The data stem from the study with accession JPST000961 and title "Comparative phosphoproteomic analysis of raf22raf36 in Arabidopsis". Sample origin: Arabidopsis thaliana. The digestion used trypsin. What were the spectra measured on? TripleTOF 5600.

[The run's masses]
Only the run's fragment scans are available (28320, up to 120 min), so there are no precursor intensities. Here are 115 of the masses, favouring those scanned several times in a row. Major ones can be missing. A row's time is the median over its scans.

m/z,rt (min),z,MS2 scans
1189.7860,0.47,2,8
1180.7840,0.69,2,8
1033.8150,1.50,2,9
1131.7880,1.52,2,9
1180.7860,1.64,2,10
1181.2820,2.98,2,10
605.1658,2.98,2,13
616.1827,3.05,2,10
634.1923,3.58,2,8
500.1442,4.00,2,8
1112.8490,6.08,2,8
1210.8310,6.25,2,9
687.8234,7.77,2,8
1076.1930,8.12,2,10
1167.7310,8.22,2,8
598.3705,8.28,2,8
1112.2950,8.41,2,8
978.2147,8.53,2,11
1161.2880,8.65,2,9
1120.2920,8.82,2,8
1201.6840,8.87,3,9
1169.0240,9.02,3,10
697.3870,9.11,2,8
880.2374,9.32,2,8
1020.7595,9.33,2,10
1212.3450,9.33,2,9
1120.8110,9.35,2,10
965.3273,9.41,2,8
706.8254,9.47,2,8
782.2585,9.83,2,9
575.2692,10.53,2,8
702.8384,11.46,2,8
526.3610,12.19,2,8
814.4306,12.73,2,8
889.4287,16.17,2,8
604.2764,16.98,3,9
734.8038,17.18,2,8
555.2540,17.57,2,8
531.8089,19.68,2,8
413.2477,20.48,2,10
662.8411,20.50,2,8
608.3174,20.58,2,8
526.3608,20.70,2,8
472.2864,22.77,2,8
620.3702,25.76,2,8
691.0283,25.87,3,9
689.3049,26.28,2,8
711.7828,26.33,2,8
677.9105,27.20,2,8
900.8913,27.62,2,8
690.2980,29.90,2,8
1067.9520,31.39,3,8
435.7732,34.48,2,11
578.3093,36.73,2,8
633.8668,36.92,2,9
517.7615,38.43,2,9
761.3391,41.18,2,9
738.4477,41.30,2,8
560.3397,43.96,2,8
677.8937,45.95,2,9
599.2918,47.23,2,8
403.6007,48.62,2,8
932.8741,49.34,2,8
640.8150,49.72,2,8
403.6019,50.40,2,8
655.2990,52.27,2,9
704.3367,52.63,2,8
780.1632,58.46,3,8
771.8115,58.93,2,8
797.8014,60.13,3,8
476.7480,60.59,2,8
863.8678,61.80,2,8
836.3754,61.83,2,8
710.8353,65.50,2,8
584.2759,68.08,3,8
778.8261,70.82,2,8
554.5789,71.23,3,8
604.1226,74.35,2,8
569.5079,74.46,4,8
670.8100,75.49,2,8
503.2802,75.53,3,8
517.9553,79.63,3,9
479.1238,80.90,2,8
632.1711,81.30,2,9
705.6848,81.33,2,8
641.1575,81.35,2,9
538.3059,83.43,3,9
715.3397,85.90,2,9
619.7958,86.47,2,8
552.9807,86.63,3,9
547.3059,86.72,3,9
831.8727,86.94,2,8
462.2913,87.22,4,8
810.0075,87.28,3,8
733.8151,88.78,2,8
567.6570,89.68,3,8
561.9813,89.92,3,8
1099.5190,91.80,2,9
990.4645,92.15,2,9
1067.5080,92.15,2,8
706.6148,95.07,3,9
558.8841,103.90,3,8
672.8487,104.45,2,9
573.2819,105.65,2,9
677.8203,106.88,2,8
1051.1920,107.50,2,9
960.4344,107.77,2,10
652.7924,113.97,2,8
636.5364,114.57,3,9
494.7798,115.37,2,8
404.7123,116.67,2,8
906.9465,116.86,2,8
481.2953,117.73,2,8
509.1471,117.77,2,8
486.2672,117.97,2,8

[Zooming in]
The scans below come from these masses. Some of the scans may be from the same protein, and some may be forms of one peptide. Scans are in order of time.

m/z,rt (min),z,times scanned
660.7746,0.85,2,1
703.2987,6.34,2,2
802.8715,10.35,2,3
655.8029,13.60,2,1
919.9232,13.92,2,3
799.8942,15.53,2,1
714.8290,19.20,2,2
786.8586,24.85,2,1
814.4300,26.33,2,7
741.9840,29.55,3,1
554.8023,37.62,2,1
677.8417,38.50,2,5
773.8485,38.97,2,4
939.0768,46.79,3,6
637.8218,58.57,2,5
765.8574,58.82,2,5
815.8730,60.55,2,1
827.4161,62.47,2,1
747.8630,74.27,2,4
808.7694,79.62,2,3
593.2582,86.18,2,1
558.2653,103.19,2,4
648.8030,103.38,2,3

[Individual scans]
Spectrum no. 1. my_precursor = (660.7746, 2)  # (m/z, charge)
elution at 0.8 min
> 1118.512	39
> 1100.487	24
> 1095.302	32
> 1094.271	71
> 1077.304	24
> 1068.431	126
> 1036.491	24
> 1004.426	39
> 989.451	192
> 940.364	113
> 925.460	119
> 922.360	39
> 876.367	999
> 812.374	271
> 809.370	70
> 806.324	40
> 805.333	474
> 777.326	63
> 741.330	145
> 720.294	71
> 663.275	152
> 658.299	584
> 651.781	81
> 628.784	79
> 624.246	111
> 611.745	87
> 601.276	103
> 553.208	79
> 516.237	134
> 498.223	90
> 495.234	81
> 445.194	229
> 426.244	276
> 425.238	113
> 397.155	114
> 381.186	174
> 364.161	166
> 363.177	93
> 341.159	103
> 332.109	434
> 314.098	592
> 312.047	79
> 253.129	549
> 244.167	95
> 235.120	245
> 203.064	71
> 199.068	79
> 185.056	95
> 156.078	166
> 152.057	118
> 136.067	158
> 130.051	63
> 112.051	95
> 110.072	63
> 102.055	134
ID: DSEIAM[Oxidation]GGYQPH
P(correct): 90%
Could also be: none found
Protein: Phospholipase D alpha 1 (PLDALPHA1, Q38882)
Assignments: 102.055 -> E immonium, 110.072 -> H immonium, 156.078 -> y1, 185.056 -> b2-H2O, 203.064 -> b2, 235.120 -> y2-H2O, 253.129 -> y2, 314.098 -> b3-H2O, 332.109 -> b3, 363.177 -> y3-H2O, 364.161 -> y3-NH3, 381.186 -> y3, 445.194 -> b4, 495.234 -> y9^2, 498.223 -> b5-H2O, 516.237 -> b5, 601.276 -> y5, 628.784 -> parent-CH4SO^2, 651.781 -> parent-H2O^2, 658.299 -> y6, 663.275 -> b6, 720.294 -> b7, 741.330 -> y7-CH4SO, 805.333 -> y7, 812.374 -> y8-CH4SO, 876.367 -> y8, 922.360 -> b9-H2O, 925.460 -> y9-CH4SO, 940.364 -> b9, 989.451 -> y9, 1068.431 -> b10, 1100.487 -> y10-H2O, 1118.512 -> y10

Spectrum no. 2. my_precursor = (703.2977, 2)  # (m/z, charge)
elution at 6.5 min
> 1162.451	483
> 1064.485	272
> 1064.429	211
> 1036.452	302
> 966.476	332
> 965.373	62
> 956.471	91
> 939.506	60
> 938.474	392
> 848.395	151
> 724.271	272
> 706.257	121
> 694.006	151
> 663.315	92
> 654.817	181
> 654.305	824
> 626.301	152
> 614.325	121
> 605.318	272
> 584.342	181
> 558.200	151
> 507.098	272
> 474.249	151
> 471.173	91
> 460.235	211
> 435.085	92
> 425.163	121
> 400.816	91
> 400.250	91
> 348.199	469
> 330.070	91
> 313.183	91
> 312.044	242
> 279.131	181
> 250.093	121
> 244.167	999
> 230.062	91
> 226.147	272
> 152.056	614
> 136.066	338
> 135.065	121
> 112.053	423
ID: S[Phospho]FRSPS[Phospho]PSGVPK
P(correct): 60%
Could also be: SFRS[Phospho]PS[Phospho]PSGVPK (confidence 35%)
Protein: Peptidyl-prolyl cis-trans isomerase CYP63 (CYP63, Q9LY75)
Assignments under the best match: 244.167 -> y2, 400.250 -> y4, 460.235 -> b4-H3PO4, 471.173 -> b3, 558.200 -> b4, 584.342 -> y6, 654.305 -> parent-H3PO4^2, 724.271 -> b6-H3PO4, 848.395 -> y8, 965.373 -> b9-H3PO4, 1162.451 -> b10

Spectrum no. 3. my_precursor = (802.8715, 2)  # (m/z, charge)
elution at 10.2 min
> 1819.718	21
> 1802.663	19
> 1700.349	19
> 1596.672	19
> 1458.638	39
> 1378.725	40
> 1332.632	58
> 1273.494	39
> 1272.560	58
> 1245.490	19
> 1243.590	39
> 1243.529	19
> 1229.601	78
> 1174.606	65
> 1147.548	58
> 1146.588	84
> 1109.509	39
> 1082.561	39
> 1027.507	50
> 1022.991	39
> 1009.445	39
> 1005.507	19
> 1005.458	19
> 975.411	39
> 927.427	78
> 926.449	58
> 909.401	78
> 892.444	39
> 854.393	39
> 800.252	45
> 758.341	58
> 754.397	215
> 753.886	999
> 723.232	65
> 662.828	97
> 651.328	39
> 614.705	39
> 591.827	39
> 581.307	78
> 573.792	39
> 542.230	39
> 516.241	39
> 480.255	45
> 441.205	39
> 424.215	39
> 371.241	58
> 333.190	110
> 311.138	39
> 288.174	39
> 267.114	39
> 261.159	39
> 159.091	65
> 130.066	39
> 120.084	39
ID: S[Phospho]LTREEIDTFWK
P(correct): 95%
Could also be: none found
Protein: DNA polymerase epsilon catalytic subunit A (At1g19530, Q93WK6)
Assignments: 159.091 -> W immonium, 333.190 -> y2, 371.241 -> int. LTR, 480.255 -> y3, 516.241 -> int. TREE, 581.307 -> y4, 662.828 -> y10^2, 753.886 -> parent-H3PO4^2, 909.401 -> b7, 926.449 -> b8-H3PO4, 1027.507 -> b9-H3PO4, 1272.560 -> b10, 1458.638 -> b11

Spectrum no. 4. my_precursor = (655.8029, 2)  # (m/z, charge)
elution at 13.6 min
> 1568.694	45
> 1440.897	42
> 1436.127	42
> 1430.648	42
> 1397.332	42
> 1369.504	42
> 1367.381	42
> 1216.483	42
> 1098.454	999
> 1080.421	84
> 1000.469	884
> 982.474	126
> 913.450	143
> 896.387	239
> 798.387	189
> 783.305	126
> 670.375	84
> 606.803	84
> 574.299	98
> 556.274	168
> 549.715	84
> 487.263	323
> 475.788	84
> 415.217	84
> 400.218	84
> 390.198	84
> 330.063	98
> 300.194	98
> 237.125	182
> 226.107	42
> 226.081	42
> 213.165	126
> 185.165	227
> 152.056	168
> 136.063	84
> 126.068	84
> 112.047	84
ID: IVSDLES[Phospho]PTNR
P(correct): 99%
Could also be: none found
Protein: hypothetical protein (AT9943_LOCUS22209, A0A7G2FJB3)
Assignments: 185.165 -> a2, 300.194 -> b3, 415.217 -> b4, 487.263 -> y4, 556.274 -> y5-H3PO4, 606.803 -> parent-H3PO4^2, 783.305 -> y6, 896.387 -> y7, 913.450 -> y8-H3PO4, 1000.469 -> y9-H3PO4, 1080.421 -> y9-H2O, 1098.454 -> y9

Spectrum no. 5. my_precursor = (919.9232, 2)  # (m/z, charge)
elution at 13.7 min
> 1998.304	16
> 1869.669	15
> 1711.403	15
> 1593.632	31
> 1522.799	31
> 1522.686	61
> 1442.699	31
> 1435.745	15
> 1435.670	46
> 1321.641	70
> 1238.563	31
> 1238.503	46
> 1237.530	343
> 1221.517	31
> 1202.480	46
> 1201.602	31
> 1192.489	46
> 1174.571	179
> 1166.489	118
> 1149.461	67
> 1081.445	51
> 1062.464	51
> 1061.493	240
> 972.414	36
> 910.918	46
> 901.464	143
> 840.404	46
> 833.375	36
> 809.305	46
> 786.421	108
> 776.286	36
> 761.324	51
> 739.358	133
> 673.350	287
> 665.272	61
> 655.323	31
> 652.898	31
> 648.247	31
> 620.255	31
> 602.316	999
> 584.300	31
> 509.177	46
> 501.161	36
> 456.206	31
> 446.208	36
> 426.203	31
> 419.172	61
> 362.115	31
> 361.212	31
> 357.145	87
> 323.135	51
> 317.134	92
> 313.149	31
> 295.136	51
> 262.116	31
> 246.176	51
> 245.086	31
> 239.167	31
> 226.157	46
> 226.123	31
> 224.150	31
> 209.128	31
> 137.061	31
ID: GVC[Carbamidomethyl]SNFLC[Carbamidomethyl]DLAPGSDVK
P(correct): 99%
Could also be: none found
Protein: Ferredoxin--NADP reductase, leaf isozyme 2, chloroplastic (LFNR2, Q8W493)
Assignments: 262.116 -> int. NF, 313.149 -> int. APGS, 317.134 -> b3, 361.212 -> y3, 362.115 -> int. C[Carbamidomethyl]SN, 456.206 -> int. PGSDV, 509.177 -> int. C[Carbamidomethyl]SNF, 584.300 -> y6-H2O, 602.316 -> y6, 648.247 -> b6-NH3, 665.272 -> b6, 673.350 -> y7, 761.324 -> b7-NH3, 786.421 -> y8, 833.375 -> y15-NH3^2, 901.464 -> y9, 910.918 -> parent-H2O^2, 1061.493 -> y10, 1149.461 -> b10-NH3, 1166.489 -> b10, 1174.571 -> y11, 1237.530 -> b11, 1321.641 -> y12, 1435.670 -> y13

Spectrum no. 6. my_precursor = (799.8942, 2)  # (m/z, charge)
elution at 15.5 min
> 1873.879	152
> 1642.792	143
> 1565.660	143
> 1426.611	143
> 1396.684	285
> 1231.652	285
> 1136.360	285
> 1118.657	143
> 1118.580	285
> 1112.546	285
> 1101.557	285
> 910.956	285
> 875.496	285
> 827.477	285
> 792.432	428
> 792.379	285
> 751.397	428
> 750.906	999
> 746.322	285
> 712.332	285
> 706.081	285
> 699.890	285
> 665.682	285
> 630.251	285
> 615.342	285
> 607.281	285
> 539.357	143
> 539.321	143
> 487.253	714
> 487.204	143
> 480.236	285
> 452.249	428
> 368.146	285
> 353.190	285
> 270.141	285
ID: S[Phospho]LSINEFLKPADGK
P(correct): 65%
Could also be: SLS[Phospho]INEFLKPADGK (confidence 25%)
Protein: RGG repeats nuclear RNA binding protein C (RGGC, Q9LVT8) (or a close relative)
Assignments under the best match: 270.141 -> b3-H3PO4, 487.253 -> y5, 615.342 -> y6, 750.906 -> parent-H3PO4^2, 875.496 -> y8, 1101.557 -> y10-NH3, 1112.546 -> b9, 1118.580 -> y10, 1231.652 -> y11

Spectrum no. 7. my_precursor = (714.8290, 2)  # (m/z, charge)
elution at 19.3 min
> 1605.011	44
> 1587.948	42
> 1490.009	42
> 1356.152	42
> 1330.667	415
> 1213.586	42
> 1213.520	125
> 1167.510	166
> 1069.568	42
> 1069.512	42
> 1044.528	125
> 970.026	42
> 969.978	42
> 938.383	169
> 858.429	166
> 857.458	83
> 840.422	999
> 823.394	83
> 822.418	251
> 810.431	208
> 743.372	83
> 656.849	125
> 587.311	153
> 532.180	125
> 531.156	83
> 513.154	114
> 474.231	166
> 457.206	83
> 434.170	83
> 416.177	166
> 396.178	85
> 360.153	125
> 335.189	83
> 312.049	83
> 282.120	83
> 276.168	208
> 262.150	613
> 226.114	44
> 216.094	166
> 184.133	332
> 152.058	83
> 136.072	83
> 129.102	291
ID: SQFKPS[Phospho]SLPDSR
P(correct): 50%
Could also be: SQFKPSS[Phospho]LPDSR (confidence 50%)
Protein: Serine/threonine-protein kinase ATG1b (ATG1B, F4JBP3)
Assignments under the best match: 216.094 -> b2, 262.150 -> y2, 276.168 -> int. FK, 360.153 -> y3-NH3, 457.206 -> y4-NH3, 474.231 -> y4, 587.311 -> y5, 743.372 -> y7-H3PO4, 840.422 -> y8-H3PO4, 857.458 -> b8-H3PO4, 938.383 -> y8, 1069.512 -> b10-H3PO4, 1167.510 -> b10

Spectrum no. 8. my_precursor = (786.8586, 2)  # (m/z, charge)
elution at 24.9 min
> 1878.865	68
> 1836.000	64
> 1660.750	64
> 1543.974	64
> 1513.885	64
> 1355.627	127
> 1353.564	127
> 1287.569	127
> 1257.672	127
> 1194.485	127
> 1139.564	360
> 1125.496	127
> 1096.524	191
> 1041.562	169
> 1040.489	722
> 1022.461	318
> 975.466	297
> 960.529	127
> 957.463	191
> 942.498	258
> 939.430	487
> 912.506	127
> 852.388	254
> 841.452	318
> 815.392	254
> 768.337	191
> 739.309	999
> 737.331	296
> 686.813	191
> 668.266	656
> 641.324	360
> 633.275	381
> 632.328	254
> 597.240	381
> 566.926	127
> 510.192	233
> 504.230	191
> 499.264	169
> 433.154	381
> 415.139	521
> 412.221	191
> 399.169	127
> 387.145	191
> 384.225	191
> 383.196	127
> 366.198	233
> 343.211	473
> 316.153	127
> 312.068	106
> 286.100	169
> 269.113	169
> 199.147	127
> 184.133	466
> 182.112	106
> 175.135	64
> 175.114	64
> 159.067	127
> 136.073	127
ID: TDSEVTSLAASS[Phospho]PAR selected as M+1
P(correct): 85%
Could also be: none found
Protein: Late embryogenesis abundant protein LEA-2 subgroup domain-containing protein (C24_LOCUS3711, A0A5S9WPI9)
Assignments: 286.100 -> b3-H2O, 316.153 -> int. SEV, 343.211 -> y3, 415.139 -> b4-H2O, 433.154 -> b4, 499.264 -> y5-H3PO4, 597.240 -> y5, 633.275 -> b6, 641.324 -> y7-H3PO4, 668.266 -> y6, 739.309 -> y7, 815.392 -> b8-H2O, 841.452 -> y9-H3PO4, 852.388 -> y8, 939.430 -> y9, 942.498 -> y10-H3PO4, 957.463 -> b10-H2O, 975.466 -> b10, 1022.461 -> y10-H2O, 1040.489 -> y10, 1041.562 -> y11-H3PO4, 1139.564 -> y11, 1355.627 -> y13

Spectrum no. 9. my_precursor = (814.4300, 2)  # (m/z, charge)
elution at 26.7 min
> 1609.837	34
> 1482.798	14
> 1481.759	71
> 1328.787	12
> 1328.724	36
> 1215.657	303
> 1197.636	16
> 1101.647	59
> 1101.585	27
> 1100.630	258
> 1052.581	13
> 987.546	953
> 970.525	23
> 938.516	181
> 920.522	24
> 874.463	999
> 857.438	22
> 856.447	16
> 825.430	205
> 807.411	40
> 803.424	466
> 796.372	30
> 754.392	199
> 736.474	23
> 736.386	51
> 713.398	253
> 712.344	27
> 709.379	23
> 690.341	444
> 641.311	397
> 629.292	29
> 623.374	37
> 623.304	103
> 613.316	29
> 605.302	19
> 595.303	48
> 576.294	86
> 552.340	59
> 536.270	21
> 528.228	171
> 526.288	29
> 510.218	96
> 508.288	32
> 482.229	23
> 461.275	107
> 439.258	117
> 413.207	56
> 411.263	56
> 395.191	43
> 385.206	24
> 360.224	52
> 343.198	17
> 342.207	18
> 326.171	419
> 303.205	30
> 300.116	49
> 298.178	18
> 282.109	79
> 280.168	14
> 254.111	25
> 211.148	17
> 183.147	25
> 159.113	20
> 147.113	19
ID: DSPLDIIAINDTGGVK
P(correct): 99%
Could also be: none found
Protein: Glyceraldehyde-3-phosphate dehydrogenase GAPA1, chloroplastic (GAPA1, P25856)
Assignments: 147.113 -> y1, 280.168 -> int. SPL-H2O, 282.109 -> b3-H2O, 298.178 -> int. SPL, 300.116 -> b3, 303.205 -> y3, 326.171 -> int. PLD, 343.198 -> y4-NH3, 360.224 -> y4, 385.206 -> a4, 395.191 -> b4-H2O, 413.207 -> b4, 439.258 -> int. PLDI, 461.275 -> y5, 510.218 -> b5-H2O, 528.228 -> b5, 552.340 -> int. PLDII, 576.294 -> y6, 613.316 -> a6, 623.304 -> b6-H2O, 623.374 -> int. PLDIIA, 641.311 -> b6, 690.341 -> y7, 713.398 -> y14^2, 736.386 -> b7-H2O, 754.392 -> b7, 803.424 -> y8, 807.411 -> b8-H2O, 825.430 -> b8, 856.447 -> y9-H2O, 857.438 -> y9-NH3, 874.463 -> y9, 920.522 -> b9-H2O, 938.516 -> b9, 970.525 -> y10-NH3, 987.546 -> y10, 1052.581 -> b10, 1100.630 -> y11, 1197.636 -> y12-H2O, 1215.657 -> y12, 1328.724 -> y13, 1481.759 -> b15

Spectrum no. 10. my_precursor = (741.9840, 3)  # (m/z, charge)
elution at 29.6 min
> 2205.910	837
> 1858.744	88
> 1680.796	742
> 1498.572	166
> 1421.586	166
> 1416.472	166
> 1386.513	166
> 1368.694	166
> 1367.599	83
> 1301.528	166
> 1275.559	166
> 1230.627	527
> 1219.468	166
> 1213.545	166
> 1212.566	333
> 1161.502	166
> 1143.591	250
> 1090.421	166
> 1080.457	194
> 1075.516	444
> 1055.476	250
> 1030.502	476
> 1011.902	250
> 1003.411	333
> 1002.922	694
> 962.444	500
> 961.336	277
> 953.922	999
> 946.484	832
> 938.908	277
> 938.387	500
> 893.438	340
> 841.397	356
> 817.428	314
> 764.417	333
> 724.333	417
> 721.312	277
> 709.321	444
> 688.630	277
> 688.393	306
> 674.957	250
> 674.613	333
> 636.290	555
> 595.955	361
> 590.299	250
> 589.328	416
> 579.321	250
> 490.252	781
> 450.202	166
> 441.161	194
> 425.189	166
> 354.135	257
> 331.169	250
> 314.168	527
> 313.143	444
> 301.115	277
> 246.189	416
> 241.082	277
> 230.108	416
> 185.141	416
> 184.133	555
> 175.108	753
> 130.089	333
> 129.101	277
ID: TTQEES[Phospho]QQHEEEVVDEVK
P(correct): 75%
Could also be: TT[Phospho]QEESQQHEEEVVDEVK (confidence 10%); T[Phospho]TQEESQQHEEEVVDEVK (confidence 5%)
Protein: Protein HEAT INTOLERANT 4 (HIT4, A2RVJ8)
Assignments under the best match: 129.101 -> y1-H2O, 175.108 -> a2, 490.252 -> y4, 589.328 -> y5, 674.613 -> y16^3, 688.393 -> y6, 709.321 -> parent-H3PO4^3, 817.428 -> y7, 938.387 -> y15-H2O^2, 946.484 -> y8, 962.444 -> y16-H3PO4^2, 1002.922 -> y16-NH3^2, 1075.516 -> y9, 1212.566 -> y10

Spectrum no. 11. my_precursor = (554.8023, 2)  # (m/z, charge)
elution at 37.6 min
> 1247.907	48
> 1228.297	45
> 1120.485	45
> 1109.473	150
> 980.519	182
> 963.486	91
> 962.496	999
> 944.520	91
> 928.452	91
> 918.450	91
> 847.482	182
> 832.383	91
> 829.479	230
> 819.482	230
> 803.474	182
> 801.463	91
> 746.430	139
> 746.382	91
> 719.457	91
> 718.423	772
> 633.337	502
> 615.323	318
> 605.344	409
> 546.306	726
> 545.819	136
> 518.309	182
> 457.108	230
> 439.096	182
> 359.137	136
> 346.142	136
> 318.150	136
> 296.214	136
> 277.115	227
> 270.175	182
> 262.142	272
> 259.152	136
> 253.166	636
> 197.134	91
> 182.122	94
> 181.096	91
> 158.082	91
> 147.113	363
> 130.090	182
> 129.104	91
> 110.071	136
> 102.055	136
ID: IRFESLTDK
P(correct): 80%
Could also be: none found
Protein: Heat shock protein 90-2 (HSP90-2, P55737) (or a close relative), if the peptide is right
Assignments: 102.055 -> E immonium, 129.104 -> y1-H2O, 147.113 -> y1, 253.166 -> b2-NH3, 262.142 -> y2, 518.309 -> a4, 546.306 -> b4, 605.344 -> a5, 615.323 -> b5-H2O, 633.337 -> b5, 718.423 -> a6, 746.430 -> b6, 819.482 -> a7, 847.482 -> b7, 962.496 -> b8

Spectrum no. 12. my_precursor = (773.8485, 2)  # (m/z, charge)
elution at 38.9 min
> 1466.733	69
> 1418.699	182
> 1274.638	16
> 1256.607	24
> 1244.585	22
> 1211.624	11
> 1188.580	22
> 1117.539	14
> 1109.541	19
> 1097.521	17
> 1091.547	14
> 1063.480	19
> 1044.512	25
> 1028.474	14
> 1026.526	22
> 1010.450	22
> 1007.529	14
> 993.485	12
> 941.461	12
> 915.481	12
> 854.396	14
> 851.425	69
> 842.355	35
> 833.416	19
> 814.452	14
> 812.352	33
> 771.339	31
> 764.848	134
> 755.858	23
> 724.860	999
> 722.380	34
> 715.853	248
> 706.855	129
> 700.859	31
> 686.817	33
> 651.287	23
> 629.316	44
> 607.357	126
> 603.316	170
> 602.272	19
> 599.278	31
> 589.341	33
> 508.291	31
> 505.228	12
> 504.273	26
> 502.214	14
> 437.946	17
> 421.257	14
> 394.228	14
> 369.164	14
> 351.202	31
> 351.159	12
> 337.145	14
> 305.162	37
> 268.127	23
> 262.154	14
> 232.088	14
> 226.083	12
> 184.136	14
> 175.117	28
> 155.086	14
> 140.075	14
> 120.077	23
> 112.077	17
ID: SSS[Phospho]PTREDVSVFR
P(correct): 95%
Could also be: none found
Protein: RRM domain-containing protein (C24_LOCUS24749, A0A5S9YBN2)
Assignments: 175.117 -> y1, 305.162 -> y2-NH3, 421.257 -> y3, 504.273 -> y8^2, 508.291 -> y4, 589.341 -> y5-H2O, 599.278 -> int. PTRED, 603.316 -> y10^2, 607.357 -> y5, 686.817 -> y11^2, 722.380 -> y6, 724.860 -> parent-H3PO4^2, 764.848 -> parent-H2O^2, 833.416 -> y7-H2O, 842.355 -> b8-H3PO4, 851.425 -> y7, 1007.529 -> y8, 1028.474 -> b10-H3PO4, 1091.547 -> y9-NH3, 1274.638 -> y11-H3PO4

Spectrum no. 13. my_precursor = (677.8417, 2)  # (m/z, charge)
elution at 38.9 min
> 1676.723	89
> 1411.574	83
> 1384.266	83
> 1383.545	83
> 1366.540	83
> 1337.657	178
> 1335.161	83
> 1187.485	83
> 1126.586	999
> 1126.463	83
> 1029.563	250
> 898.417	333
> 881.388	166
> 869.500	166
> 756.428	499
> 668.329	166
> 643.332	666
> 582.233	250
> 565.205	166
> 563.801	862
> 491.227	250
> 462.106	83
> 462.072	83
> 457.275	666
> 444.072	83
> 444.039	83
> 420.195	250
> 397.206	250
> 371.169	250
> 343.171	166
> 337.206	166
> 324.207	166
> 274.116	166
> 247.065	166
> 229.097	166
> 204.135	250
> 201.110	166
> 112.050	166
ID: NNPC[Carbamidomethyl]LIGEPGVGK
P(correct): 99%
Could also be: none found
Protein: Chaperone protein ClpC1, chloroplastic (CLPC1, Q9FI56) (or a close relative)
Assignments: 204.135 -> y2, 229.097 -> b2, 457.275 -> y5, 563.801 -> y11^2, 582.233 -> b5-NH3, 643.332 -> y7, 756.428 -> y8, 869.500 -> y9, 881.388 -> b8-NH3, 898.417 -> b8, 1126.586 -> y11

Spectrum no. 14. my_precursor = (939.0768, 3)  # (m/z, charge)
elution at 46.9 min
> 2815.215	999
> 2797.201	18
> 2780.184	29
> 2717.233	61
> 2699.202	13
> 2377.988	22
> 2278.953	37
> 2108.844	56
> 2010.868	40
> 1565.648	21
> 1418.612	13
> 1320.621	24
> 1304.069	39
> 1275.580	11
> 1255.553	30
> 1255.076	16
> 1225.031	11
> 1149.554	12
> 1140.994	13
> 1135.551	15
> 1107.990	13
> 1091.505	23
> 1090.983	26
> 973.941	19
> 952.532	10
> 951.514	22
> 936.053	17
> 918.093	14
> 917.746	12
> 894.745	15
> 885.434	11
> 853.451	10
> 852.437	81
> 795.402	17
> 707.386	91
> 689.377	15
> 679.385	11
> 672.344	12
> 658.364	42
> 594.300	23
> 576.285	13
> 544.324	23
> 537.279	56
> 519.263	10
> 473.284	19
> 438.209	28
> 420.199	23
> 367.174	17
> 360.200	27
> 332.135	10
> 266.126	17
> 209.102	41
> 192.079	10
ID: AHGTAVGLPSEDDM[Oxidation]GNS[Phospho]EVGHNALGAGR
P(correct): 98%
Could also be: none found
Protein: 2,3-bisphosphoglycerate-independent phosphoglycerate mutase 1 (PGM1, O04499) (or a close relative)
Assignments: 209.102 -> b2, 266.126 -> b3, 360.200 -> y4, 367.174 -> b4, 420.199 -> b5-H2O, 438.209 -> b5, 473.284 -> y5, 519.263 -> b6-H2O, 537.279 -> b6, 544.324 -> y6, 576.285 -> b7-H2O, 594.300 -> b7, 658.364 -> y7, 689.377 -> b8-H2O, 707.386 -> b8, 852.437 -> y9, 917.746 -> parent-CH4SO^3, 951.514 -> y10, 1090.983 -> y22-H3PO4^2, 1135.551 -> b12, 1225.031 -> y24^2, 1255.076 -> y26-H3PO4^2, 1304.069 -> y26^2, 1418.612 -> y14, 1565.648 -> y15, 2010.868 -> y20-H3PO4, 2108.844 -> y20, 2278.953 -> y22, 2377.988 -> y23, 2815.215 -> parent

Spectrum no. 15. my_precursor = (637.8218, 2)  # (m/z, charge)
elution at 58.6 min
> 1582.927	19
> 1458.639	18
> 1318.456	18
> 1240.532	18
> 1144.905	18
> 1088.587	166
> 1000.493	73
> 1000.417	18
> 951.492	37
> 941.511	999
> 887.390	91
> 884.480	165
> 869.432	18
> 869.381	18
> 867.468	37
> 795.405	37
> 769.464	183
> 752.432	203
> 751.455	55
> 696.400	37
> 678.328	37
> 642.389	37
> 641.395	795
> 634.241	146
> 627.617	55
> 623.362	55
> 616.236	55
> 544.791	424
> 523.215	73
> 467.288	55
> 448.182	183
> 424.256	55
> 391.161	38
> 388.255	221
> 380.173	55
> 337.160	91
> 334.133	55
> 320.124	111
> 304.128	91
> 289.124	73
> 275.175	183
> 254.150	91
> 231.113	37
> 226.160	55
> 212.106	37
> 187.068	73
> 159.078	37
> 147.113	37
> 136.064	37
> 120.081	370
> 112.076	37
ID: DAFGDQPGVLGAK
P(correct): 99%
Could also be: none found
Protein: RNA-binding protein CP33, chloroplastic (CP33, Q39061)
Assignments: 120.081 -> F immonium, 147.113 -> y1, 159.078 -> a2, 187.068 -> b2, 254.150 -> int. PGV, 275.175 -> y3, 320.124 -> int. FGD, 388.255 -> y4, 391.161 -> b4, 424.256 -> int. PGVLG, 448.182 -> int. FGDQ, 544.791 -> y11^2, 616.236 -> b6-H2O, 634.241 -> b6, 641.395 -> y7, 752.432 -> y8-NH3, 769.464 -> y8, 867.468 -> y9-NH3, 869.381 -> b9-H2O, 884.480 -> y9, 887.390 -> b9, 941.511 -> y10, 1000.493 -> b10, 1088.587 -> y11

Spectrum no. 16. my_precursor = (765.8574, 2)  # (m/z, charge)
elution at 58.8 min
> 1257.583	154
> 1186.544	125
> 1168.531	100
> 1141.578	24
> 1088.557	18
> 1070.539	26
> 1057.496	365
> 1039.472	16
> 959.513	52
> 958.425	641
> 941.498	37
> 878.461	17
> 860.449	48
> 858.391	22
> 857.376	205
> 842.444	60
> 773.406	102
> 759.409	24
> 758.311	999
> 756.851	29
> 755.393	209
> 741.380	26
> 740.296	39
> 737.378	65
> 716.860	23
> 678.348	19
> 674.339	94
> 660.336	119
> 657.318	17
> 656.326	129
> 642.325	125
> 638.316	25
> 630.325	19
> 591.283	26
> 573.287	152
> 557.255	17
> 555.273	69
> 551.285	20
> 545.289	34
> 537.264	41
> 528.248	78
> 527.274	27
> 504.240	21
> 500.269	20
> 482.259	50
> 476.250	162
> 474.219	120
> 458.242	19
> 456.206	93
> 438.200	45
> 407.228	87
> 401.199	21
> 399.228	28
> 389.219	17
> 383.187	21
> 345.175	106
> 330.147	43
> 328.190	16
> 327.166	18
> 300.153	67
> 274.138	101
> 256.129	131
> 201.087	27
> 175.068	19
ID: SSVAEVTVPSS[Phospho]PYK
P(correct): 95%
Could also be: none found
Protein: Brefeldin A-inhibited guanine nucleotide-exchange protein 5 (BIG5, F4IXW2)
Assignments: 175.068 -> b2, 201.087 -> int. AE, 256.129 -> b3-H2O, 274.138 -> b3, 300.153 -> int. VAE, 327.166 -> b4-H2O, 345.175 -> b4, 389.219 -> y3-H2O, 401.199 -> int. AEVT, 407.228 -> y3, 456.206 -> b5-H2O, 474.219 -> b5, 476.250 -> y4-H3PO4, 545.289 -> a6, 555.273 -> b6-H2O, 573.287 -> b6, 656.326 -> b7-H2O, 660.336 -> y6-H3PO4, 674.339 -> b7, 716.860 -> parent-H3PO4^2, 740.296 -> y6-H2O, 755.393 -> b8-H2O, 756.851 -> parent-H2O^2, 758.311 -> y6, 759.409 -> y7-H3PO4, 773.406 -> b8, 857.376 -> y7, 860.449 -> y8-H3PO4, 958.425 -> y8, 959.513 -> y9-H3PO4, 1039.472 -> y9-H2O, 1057.496 -> y9, 1088.557 -> y10-H3PO4, 1168.531 -> y10-H2O, 1186.544 -> y10, 1257.583 -> y11

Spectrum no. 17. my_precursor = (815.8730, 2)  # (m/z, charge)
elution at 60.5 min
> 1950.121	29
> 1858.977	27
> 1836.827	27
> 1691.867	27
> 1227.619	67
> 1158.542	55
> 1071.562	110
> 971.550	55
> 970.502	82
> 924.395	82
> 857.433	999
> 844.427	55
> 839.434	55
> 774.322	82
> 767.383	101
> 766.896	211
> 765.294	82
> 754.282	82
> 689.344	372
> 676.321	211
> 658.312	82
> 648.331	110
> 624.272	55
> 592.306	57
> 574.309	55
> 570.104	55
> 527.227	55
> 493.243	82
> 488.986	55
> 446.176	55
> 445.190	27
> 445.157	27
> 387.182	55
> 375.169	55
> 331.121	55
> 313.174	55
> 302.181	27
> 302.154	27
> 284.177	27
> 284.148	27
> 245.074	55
ID: TGS[Phospho]FSTLPAPPSSSSK
P(correct): 40%
Could also be: TGSFS[Phospho]TLPAPPSSSSK (confidence 35%); T[Phospho]GSFSTLPAPPSSSSK (confidence 10%)
Protein: Uncharacterized protein At4g00950 (At4g00950, Q9M160)
Assignments under the best match: 375.169 -> b4-H3PO4, 676.321 -> b7-H3PO4, 689.344 -> y7, 839.434 -> y9-H2O, 844.427 -> b9-H3PO4, 857.433 -> y9, 924.395 -> b9-H2O, 1071.562 -> y11

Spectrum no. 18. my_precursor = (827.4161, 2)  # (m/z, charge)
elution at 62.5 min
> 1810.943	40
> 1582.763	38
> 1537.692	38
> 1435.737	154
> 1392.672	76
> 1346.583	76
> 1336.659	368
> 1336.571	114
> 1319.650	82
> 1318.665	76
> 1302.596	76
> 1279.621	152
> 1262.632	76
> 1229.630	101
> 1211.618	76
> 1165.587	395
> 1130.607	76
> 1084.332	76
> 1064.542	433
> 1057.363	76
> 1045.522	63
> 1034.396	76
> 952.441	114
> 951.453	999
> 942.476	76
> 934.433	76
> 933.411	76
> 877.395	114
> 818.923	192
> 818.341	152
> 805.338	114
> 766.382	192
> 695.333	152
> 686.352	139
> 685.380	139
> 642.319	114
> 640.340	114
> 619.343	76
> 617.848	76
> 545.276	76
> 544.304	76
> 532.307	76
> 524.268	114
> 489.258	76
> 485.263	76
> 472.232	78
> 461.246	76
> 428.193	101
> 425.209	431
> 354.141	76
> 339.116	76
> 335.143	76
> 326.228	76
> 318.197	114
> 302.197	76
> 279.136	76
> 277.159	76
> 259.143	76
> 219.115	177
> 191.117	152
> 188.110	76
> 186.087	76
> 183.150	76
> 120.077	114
ID: AFVGNTIGQANGVYDK
P(correct): 99%
Could also be: none found
Protein: Thylakoid lumenal 17.4 kDa protein, chloroplastic (TL17, P81760)
Assignments: 186.087 -> int. GQ, 191.117 -> a2, 219.115 -> b2, 425.209 -> y3, 524.268 -> y4, 685.380 -> b7-H2O, 686.352 -> b7-NH3, 695.333 -> y6, 766.382 -> y7, 877.395 -> y8-NH3, 934.433 -> y9-NH3, 942.476 -> b10-NH3, 951.453 -> y9, 1064.542 -> y10, 1165.587 -> y11, 1211.618 -> b13-H2O, 1229.630 -> b13, 1279.621 -> y12, 1318.665 -> y13-H2O, 1336.659 -> y13, 1392.672 -> b14, 1435.737 -> y14, 1582.763 -> y15

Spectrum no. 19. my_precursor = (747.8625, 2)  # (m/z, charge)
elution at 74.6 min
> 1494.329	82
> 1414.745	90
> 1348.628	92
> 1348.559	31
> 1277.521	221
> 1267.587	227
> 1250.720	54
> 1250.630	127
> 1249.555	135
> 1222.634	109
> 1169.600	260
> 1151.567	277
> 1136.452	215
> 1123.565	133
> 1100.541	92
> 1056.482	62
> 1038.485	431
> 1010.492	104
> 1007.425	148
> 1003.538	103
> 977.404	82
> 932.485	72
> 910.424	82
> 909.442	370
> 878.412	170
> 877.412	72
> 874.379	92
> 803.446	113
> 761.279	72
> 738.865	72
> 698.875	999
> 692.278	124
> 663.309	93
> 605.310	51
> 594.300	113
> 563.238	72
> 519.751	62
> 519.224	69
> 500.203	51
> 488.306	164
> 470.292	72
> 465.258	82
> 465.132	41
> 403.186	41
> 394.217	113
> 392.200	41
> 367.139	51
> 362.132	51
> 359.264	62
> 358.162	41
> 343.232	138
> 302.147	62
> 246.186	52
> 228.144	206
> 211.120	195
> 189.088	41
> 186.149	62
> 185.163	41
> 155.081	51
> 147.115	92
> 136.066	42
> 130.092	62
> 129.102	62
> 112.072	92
ID: ARPS[Phospho]AESLDELVK
P(correct): 99%
Could also be: none found
Protein: Monodehydroascorbate reductase 1, peroxisomal (MDAR1, Q9LFA3)
Assignments: 129.102 -> y1-H2O, 147.115 -> y1, 211.120 -> b2-NH3, 228.144 -> b2, 246.186 -> y2, 358.162 -> int. LDE, 359.264 -> y3, 394.217 -> b4-H3PO4, 465.258 -> b5-H3PO4, 470.292 -> y4-H2O, 488.306 -> y4, 519.751 -> b10-H3PO4^2, 563.238 -> b5, 594.300 -> b6-H3PO4, 692.278 -> b6, 698.875 -> parent-H3PO4^2, 738.865 -> parent-H2O^2, 803.446 -> y7, 874.379 -> b8-H2O, 909.442 -> b9-H3PO4, 932.485 -> y8, 1003.538 -> y9, 1007.425 -> b9, 1038.485 -> b10-H3PO4, 1136.452 -> b10, 1151.567 -> b11-H3PO4, 1169.600 -> y11-H3PO4, 1249.555 -> b11, 1250.630 -> b12-H3PO4, 1267.587 -> y11, 1348.628 -> b12

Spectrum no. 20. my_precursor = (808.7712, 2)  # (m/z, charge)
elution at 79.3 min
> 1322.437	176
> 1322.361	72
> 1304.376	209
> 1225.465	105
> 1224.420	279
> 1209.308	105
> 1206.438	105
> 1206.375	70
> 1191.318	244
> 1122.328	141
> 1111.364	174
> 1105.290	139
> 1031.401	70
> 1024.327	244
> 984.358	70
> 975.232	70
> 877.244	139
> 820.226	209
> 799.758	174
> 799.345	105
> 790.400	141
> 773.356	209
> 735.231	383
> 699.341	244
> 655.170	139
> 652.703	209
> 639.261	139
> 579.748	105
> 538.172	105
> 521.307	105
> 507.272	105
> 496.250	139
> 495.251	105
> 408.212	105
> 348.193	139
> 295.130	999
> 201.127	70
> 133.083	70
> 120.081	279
ID: EES[Phospho]DDDM[Oxidation]GFSLFE
P(correct): 90%
Could also be: none found
Protein: Large ribosomal subunit protein P2z (RPP2A, P51407) (or a close relative)
Assignments: 120.081 -> F immonium, 295.130 -> y2, 348.193 -> int. FSL, 408.212 -> y3, 495.251 -> y4, 699.341 -> y6, 799.758 -> parent-H2O^2, 820.226 -> b7-H3PO4, 877.244 -> b8-H3PO4, 975.232 -> b8, 1024.327 -> b9-H3PO4, 1111.364 -> b10-H3PO4, 1191.318 -> b10-H2O, 1209.308 -> b10, 1224.420 -> b11-H3PO4, 1322.437 -> b11

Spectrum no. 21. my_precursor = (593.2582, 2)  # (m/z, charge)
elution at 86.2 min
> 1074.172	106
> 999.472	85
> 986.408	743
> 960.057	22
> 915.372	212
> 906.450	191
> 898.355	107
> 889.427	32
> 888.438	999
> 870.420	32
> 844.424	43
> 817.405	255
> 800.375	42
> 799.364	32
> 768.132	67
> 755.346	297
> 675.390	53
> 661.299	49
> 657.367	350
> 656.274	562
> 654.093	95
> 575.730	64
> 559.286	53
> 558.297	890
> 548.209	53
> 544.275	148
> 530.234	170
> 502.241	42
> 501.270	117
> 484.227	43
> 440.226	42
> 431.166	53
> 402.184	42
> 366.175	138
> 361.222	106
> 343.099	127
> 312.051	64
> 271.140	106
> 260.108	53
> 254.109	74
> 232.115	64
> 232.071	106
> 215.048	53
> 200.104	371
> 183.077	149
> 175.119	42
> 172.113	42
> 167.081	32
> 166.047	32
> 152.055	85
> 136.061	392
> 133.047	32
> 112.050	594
ID: AQAC[Carbamidomethyl]VGGT[Phospho]SVR
P(correct): 80%
Could also be: AQAC[Carbamidomethyl]VGGTS[Phospho]VR (confidence 15%)
Protein: Eukaryotic initiation factor 4A-3 (TIF4A-3, Q9CAI7)
Assignments under the best match: 175.119 -> y1, 183.077 -> b2-NH3, 200.104 -> b2, 254.109 -> b3-NH3, 271.140 -> b3, 361.222 -> y3, 431.166 -> b4, 501.270 -> y5-H3PO4, 502.241 -> a5, 530.234 -> b5, 544.275 -> parent-H3PO4^2, 558.297 -> y6-H3PO4, 656.274 -> y6, 657.367 -> y7-H3PO4, 755.346 -> y7, 817.405 -> y8-H3PO4, 888.438 -> y9-H3PO4, 898.355 -> y8-NH3, 915.372 -> y8, 986.408 -> y9

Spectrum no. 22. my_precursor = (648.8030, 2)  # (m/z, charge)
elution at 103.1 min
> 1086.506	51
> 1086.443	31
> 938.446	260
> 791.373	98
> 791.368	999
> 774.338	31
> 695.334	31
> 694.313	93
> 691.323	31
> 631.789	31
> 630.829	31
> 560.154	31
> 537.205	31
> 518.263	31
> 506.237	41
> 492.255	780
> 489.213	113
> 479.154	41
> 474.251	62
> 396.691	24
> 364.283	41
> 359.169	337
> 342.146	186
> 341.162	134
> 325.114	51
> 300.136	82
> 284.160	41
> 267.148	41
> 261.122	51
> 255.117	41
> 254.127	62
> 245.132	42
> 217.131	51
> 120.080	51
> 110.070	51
ID: NPFFPSDPYGR
P(correct): 90%
Could also be: none found
Protein: Glutathione S-transferase U20 (GSTU20, Q8L7C9)
Assignments: 120.080 -> F immonium, 261.122 -> int. PY, 341.162 -> b3-H2O, 342.146 -> b3-NH3, 359.169 -> b3, 489.213 -> b4-NH3, 492.255 -> y4, 506.237 -> b4, 694.313 -> y6, 774.338 -> y7-NH3, 791.368 -> y7, 938.446 -> y8

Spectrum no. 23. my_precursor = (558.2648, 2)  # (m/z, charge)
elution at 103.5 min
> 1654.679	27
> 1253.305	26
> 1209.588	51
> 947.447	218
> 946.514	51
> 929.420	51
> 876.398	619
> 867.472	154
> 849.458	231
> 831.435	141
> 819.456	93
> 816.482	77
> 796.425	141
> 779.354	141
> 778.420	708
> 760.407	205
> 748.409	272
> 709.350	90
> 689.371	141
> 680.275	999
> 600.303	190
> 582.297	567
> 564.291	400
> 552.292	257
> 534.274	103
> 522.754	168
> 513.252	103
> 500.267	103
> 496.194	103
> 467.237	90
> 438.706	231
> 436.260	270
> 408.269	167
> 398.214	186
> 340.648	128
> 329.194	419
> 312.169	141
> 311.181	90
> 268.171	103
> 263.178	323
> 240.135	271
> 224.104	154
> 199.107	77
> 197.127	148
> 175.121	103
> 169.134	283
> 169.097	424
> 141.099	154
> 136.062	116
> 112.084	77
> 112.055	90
ID: APAPVPSS[Phospho]PGR
P(correct): 99%
Could also be: none found
Protein: Putative transcription elongation factor SPT5 homolog 1 (At4g08350, Q9STN3)
Assignments: 169.097 -> b2, 175.121 -> y1, 240.135 -> b3, 312.169 -> y3-NH3, 329.194 -> y3, 340.648 -> y6^2, 398.214 -> y4-H3PO4, 436.260 -> b5, 438.706 -> y8^2, 496.194 -> y4, 522.754 -> y10^2, 582.297 -> y6-H3PO4, 680.275 -> y6, 689.371 -> b8-H3PO4, 778.420 -> y8-H3PO4, 779.354 -> y7, 849.458 -> y9-H3PO4, 876.398 -> y8, 929.420 -> y9-H2O, 946.514 -> y10-H3PO4, 947.447 -> y9

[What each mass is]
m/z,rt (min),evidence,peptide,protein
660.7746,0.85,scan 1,DSEIAM[Oxidation]GGYQPH,PLDALPHA1
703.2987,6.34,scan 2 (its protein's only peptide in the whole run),S[Phospho]FRSPS[Phospho]PSGVPK (site uncertain),CYP63 (rests on one peptide)
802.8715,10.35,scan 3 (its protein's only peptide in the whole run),S[Phospho]LTREEIDTFWK,DNA polymerase epsilon catalytic subunit A (Q93WK6) (rests on one peptide)
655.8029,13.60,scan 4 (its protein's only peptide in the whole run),IVSDLES[Phospho]PTNR,hypothetical protein (A0A7G2FJB3) (rests on one peptide)
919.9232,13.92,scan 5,GVC[Carbamidomethyl]SNFLC[Carbamidomethyl]DLAPGSDVK,LFNR2
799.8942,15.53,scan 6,S[Phospho]LSINEFLKPADGK (site uncertain),RGGC (or a close relative)
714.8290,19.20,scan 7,SQFKPS[Phospho]SLPDSR (site uncertain),ATG1B
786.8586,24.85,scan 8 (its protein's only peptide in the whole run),TDSEVTSLAASS[Phospho]PAR selected as M+1,Late embryogenesis abundant protein LEA-2 subgroup domain-containing protein (A0A5S9WPI9) (rests on one peptide)
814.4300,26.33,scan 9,DSPLDIIAINDTGGVK,GAPA1
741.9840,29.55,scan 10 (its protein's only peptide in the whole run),TTQEES[Phospho]QQHEEEVVDEVK (site uncertain),HIT4 (rests on one peptide)
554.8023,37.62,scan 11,IRFESLTDK (uncertain),"HSP90-2 (or a close relative), if the peptide is right"
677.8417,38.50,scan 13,NNPC[Carbamidomethyl]LIGEPGVGK,CLPC1 (or a close relative)
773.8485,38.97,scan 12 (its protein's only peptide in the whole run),SSS[Phospho]PTREDVSVFR,RRM domain-containing protein (A0A5S9YBN2) (rests on one peptide)
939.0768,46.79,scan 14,AHGTAVGLPSEDDM[Oxidation]GNS[Phospho]EVGHNALGAGR,PGM1 (or a close relative)
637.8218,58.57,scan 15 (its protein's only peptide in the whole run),DAFGDQPGVLGAK,CP33 (rests on one peptide)
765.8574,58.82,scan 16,SSVAEVTVPSS[Phospho]PYK,BIG5
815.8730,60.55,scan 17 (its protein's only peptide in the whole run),TGS[Phospho]FSTLPAPPSSSSK (site uncertain),At4g00950 (rests on one peptide)
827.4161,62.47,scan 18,AFVGNTIGQANGVYDK,TL17
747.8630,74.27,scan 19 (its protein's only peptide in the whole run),ARPS[Phospho]AESLDELVK,MDAR1 (rests on one peptide)
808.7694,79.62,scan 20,EES[Phospho]DDDM[Oxidation]GFSLFE,RPP2A (or a close relative)
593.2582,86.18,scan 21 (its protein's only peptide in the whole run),AQAC[Carbamidomethyl]VGGT[Phospho]SVR (site uncertain),TIF4A-3 (rests on one peptide)
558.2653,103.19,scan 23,APAPVPSS[Phospho]PGR,At4g08350
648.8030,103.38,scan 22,NPFFPSDPYGR,GSTU20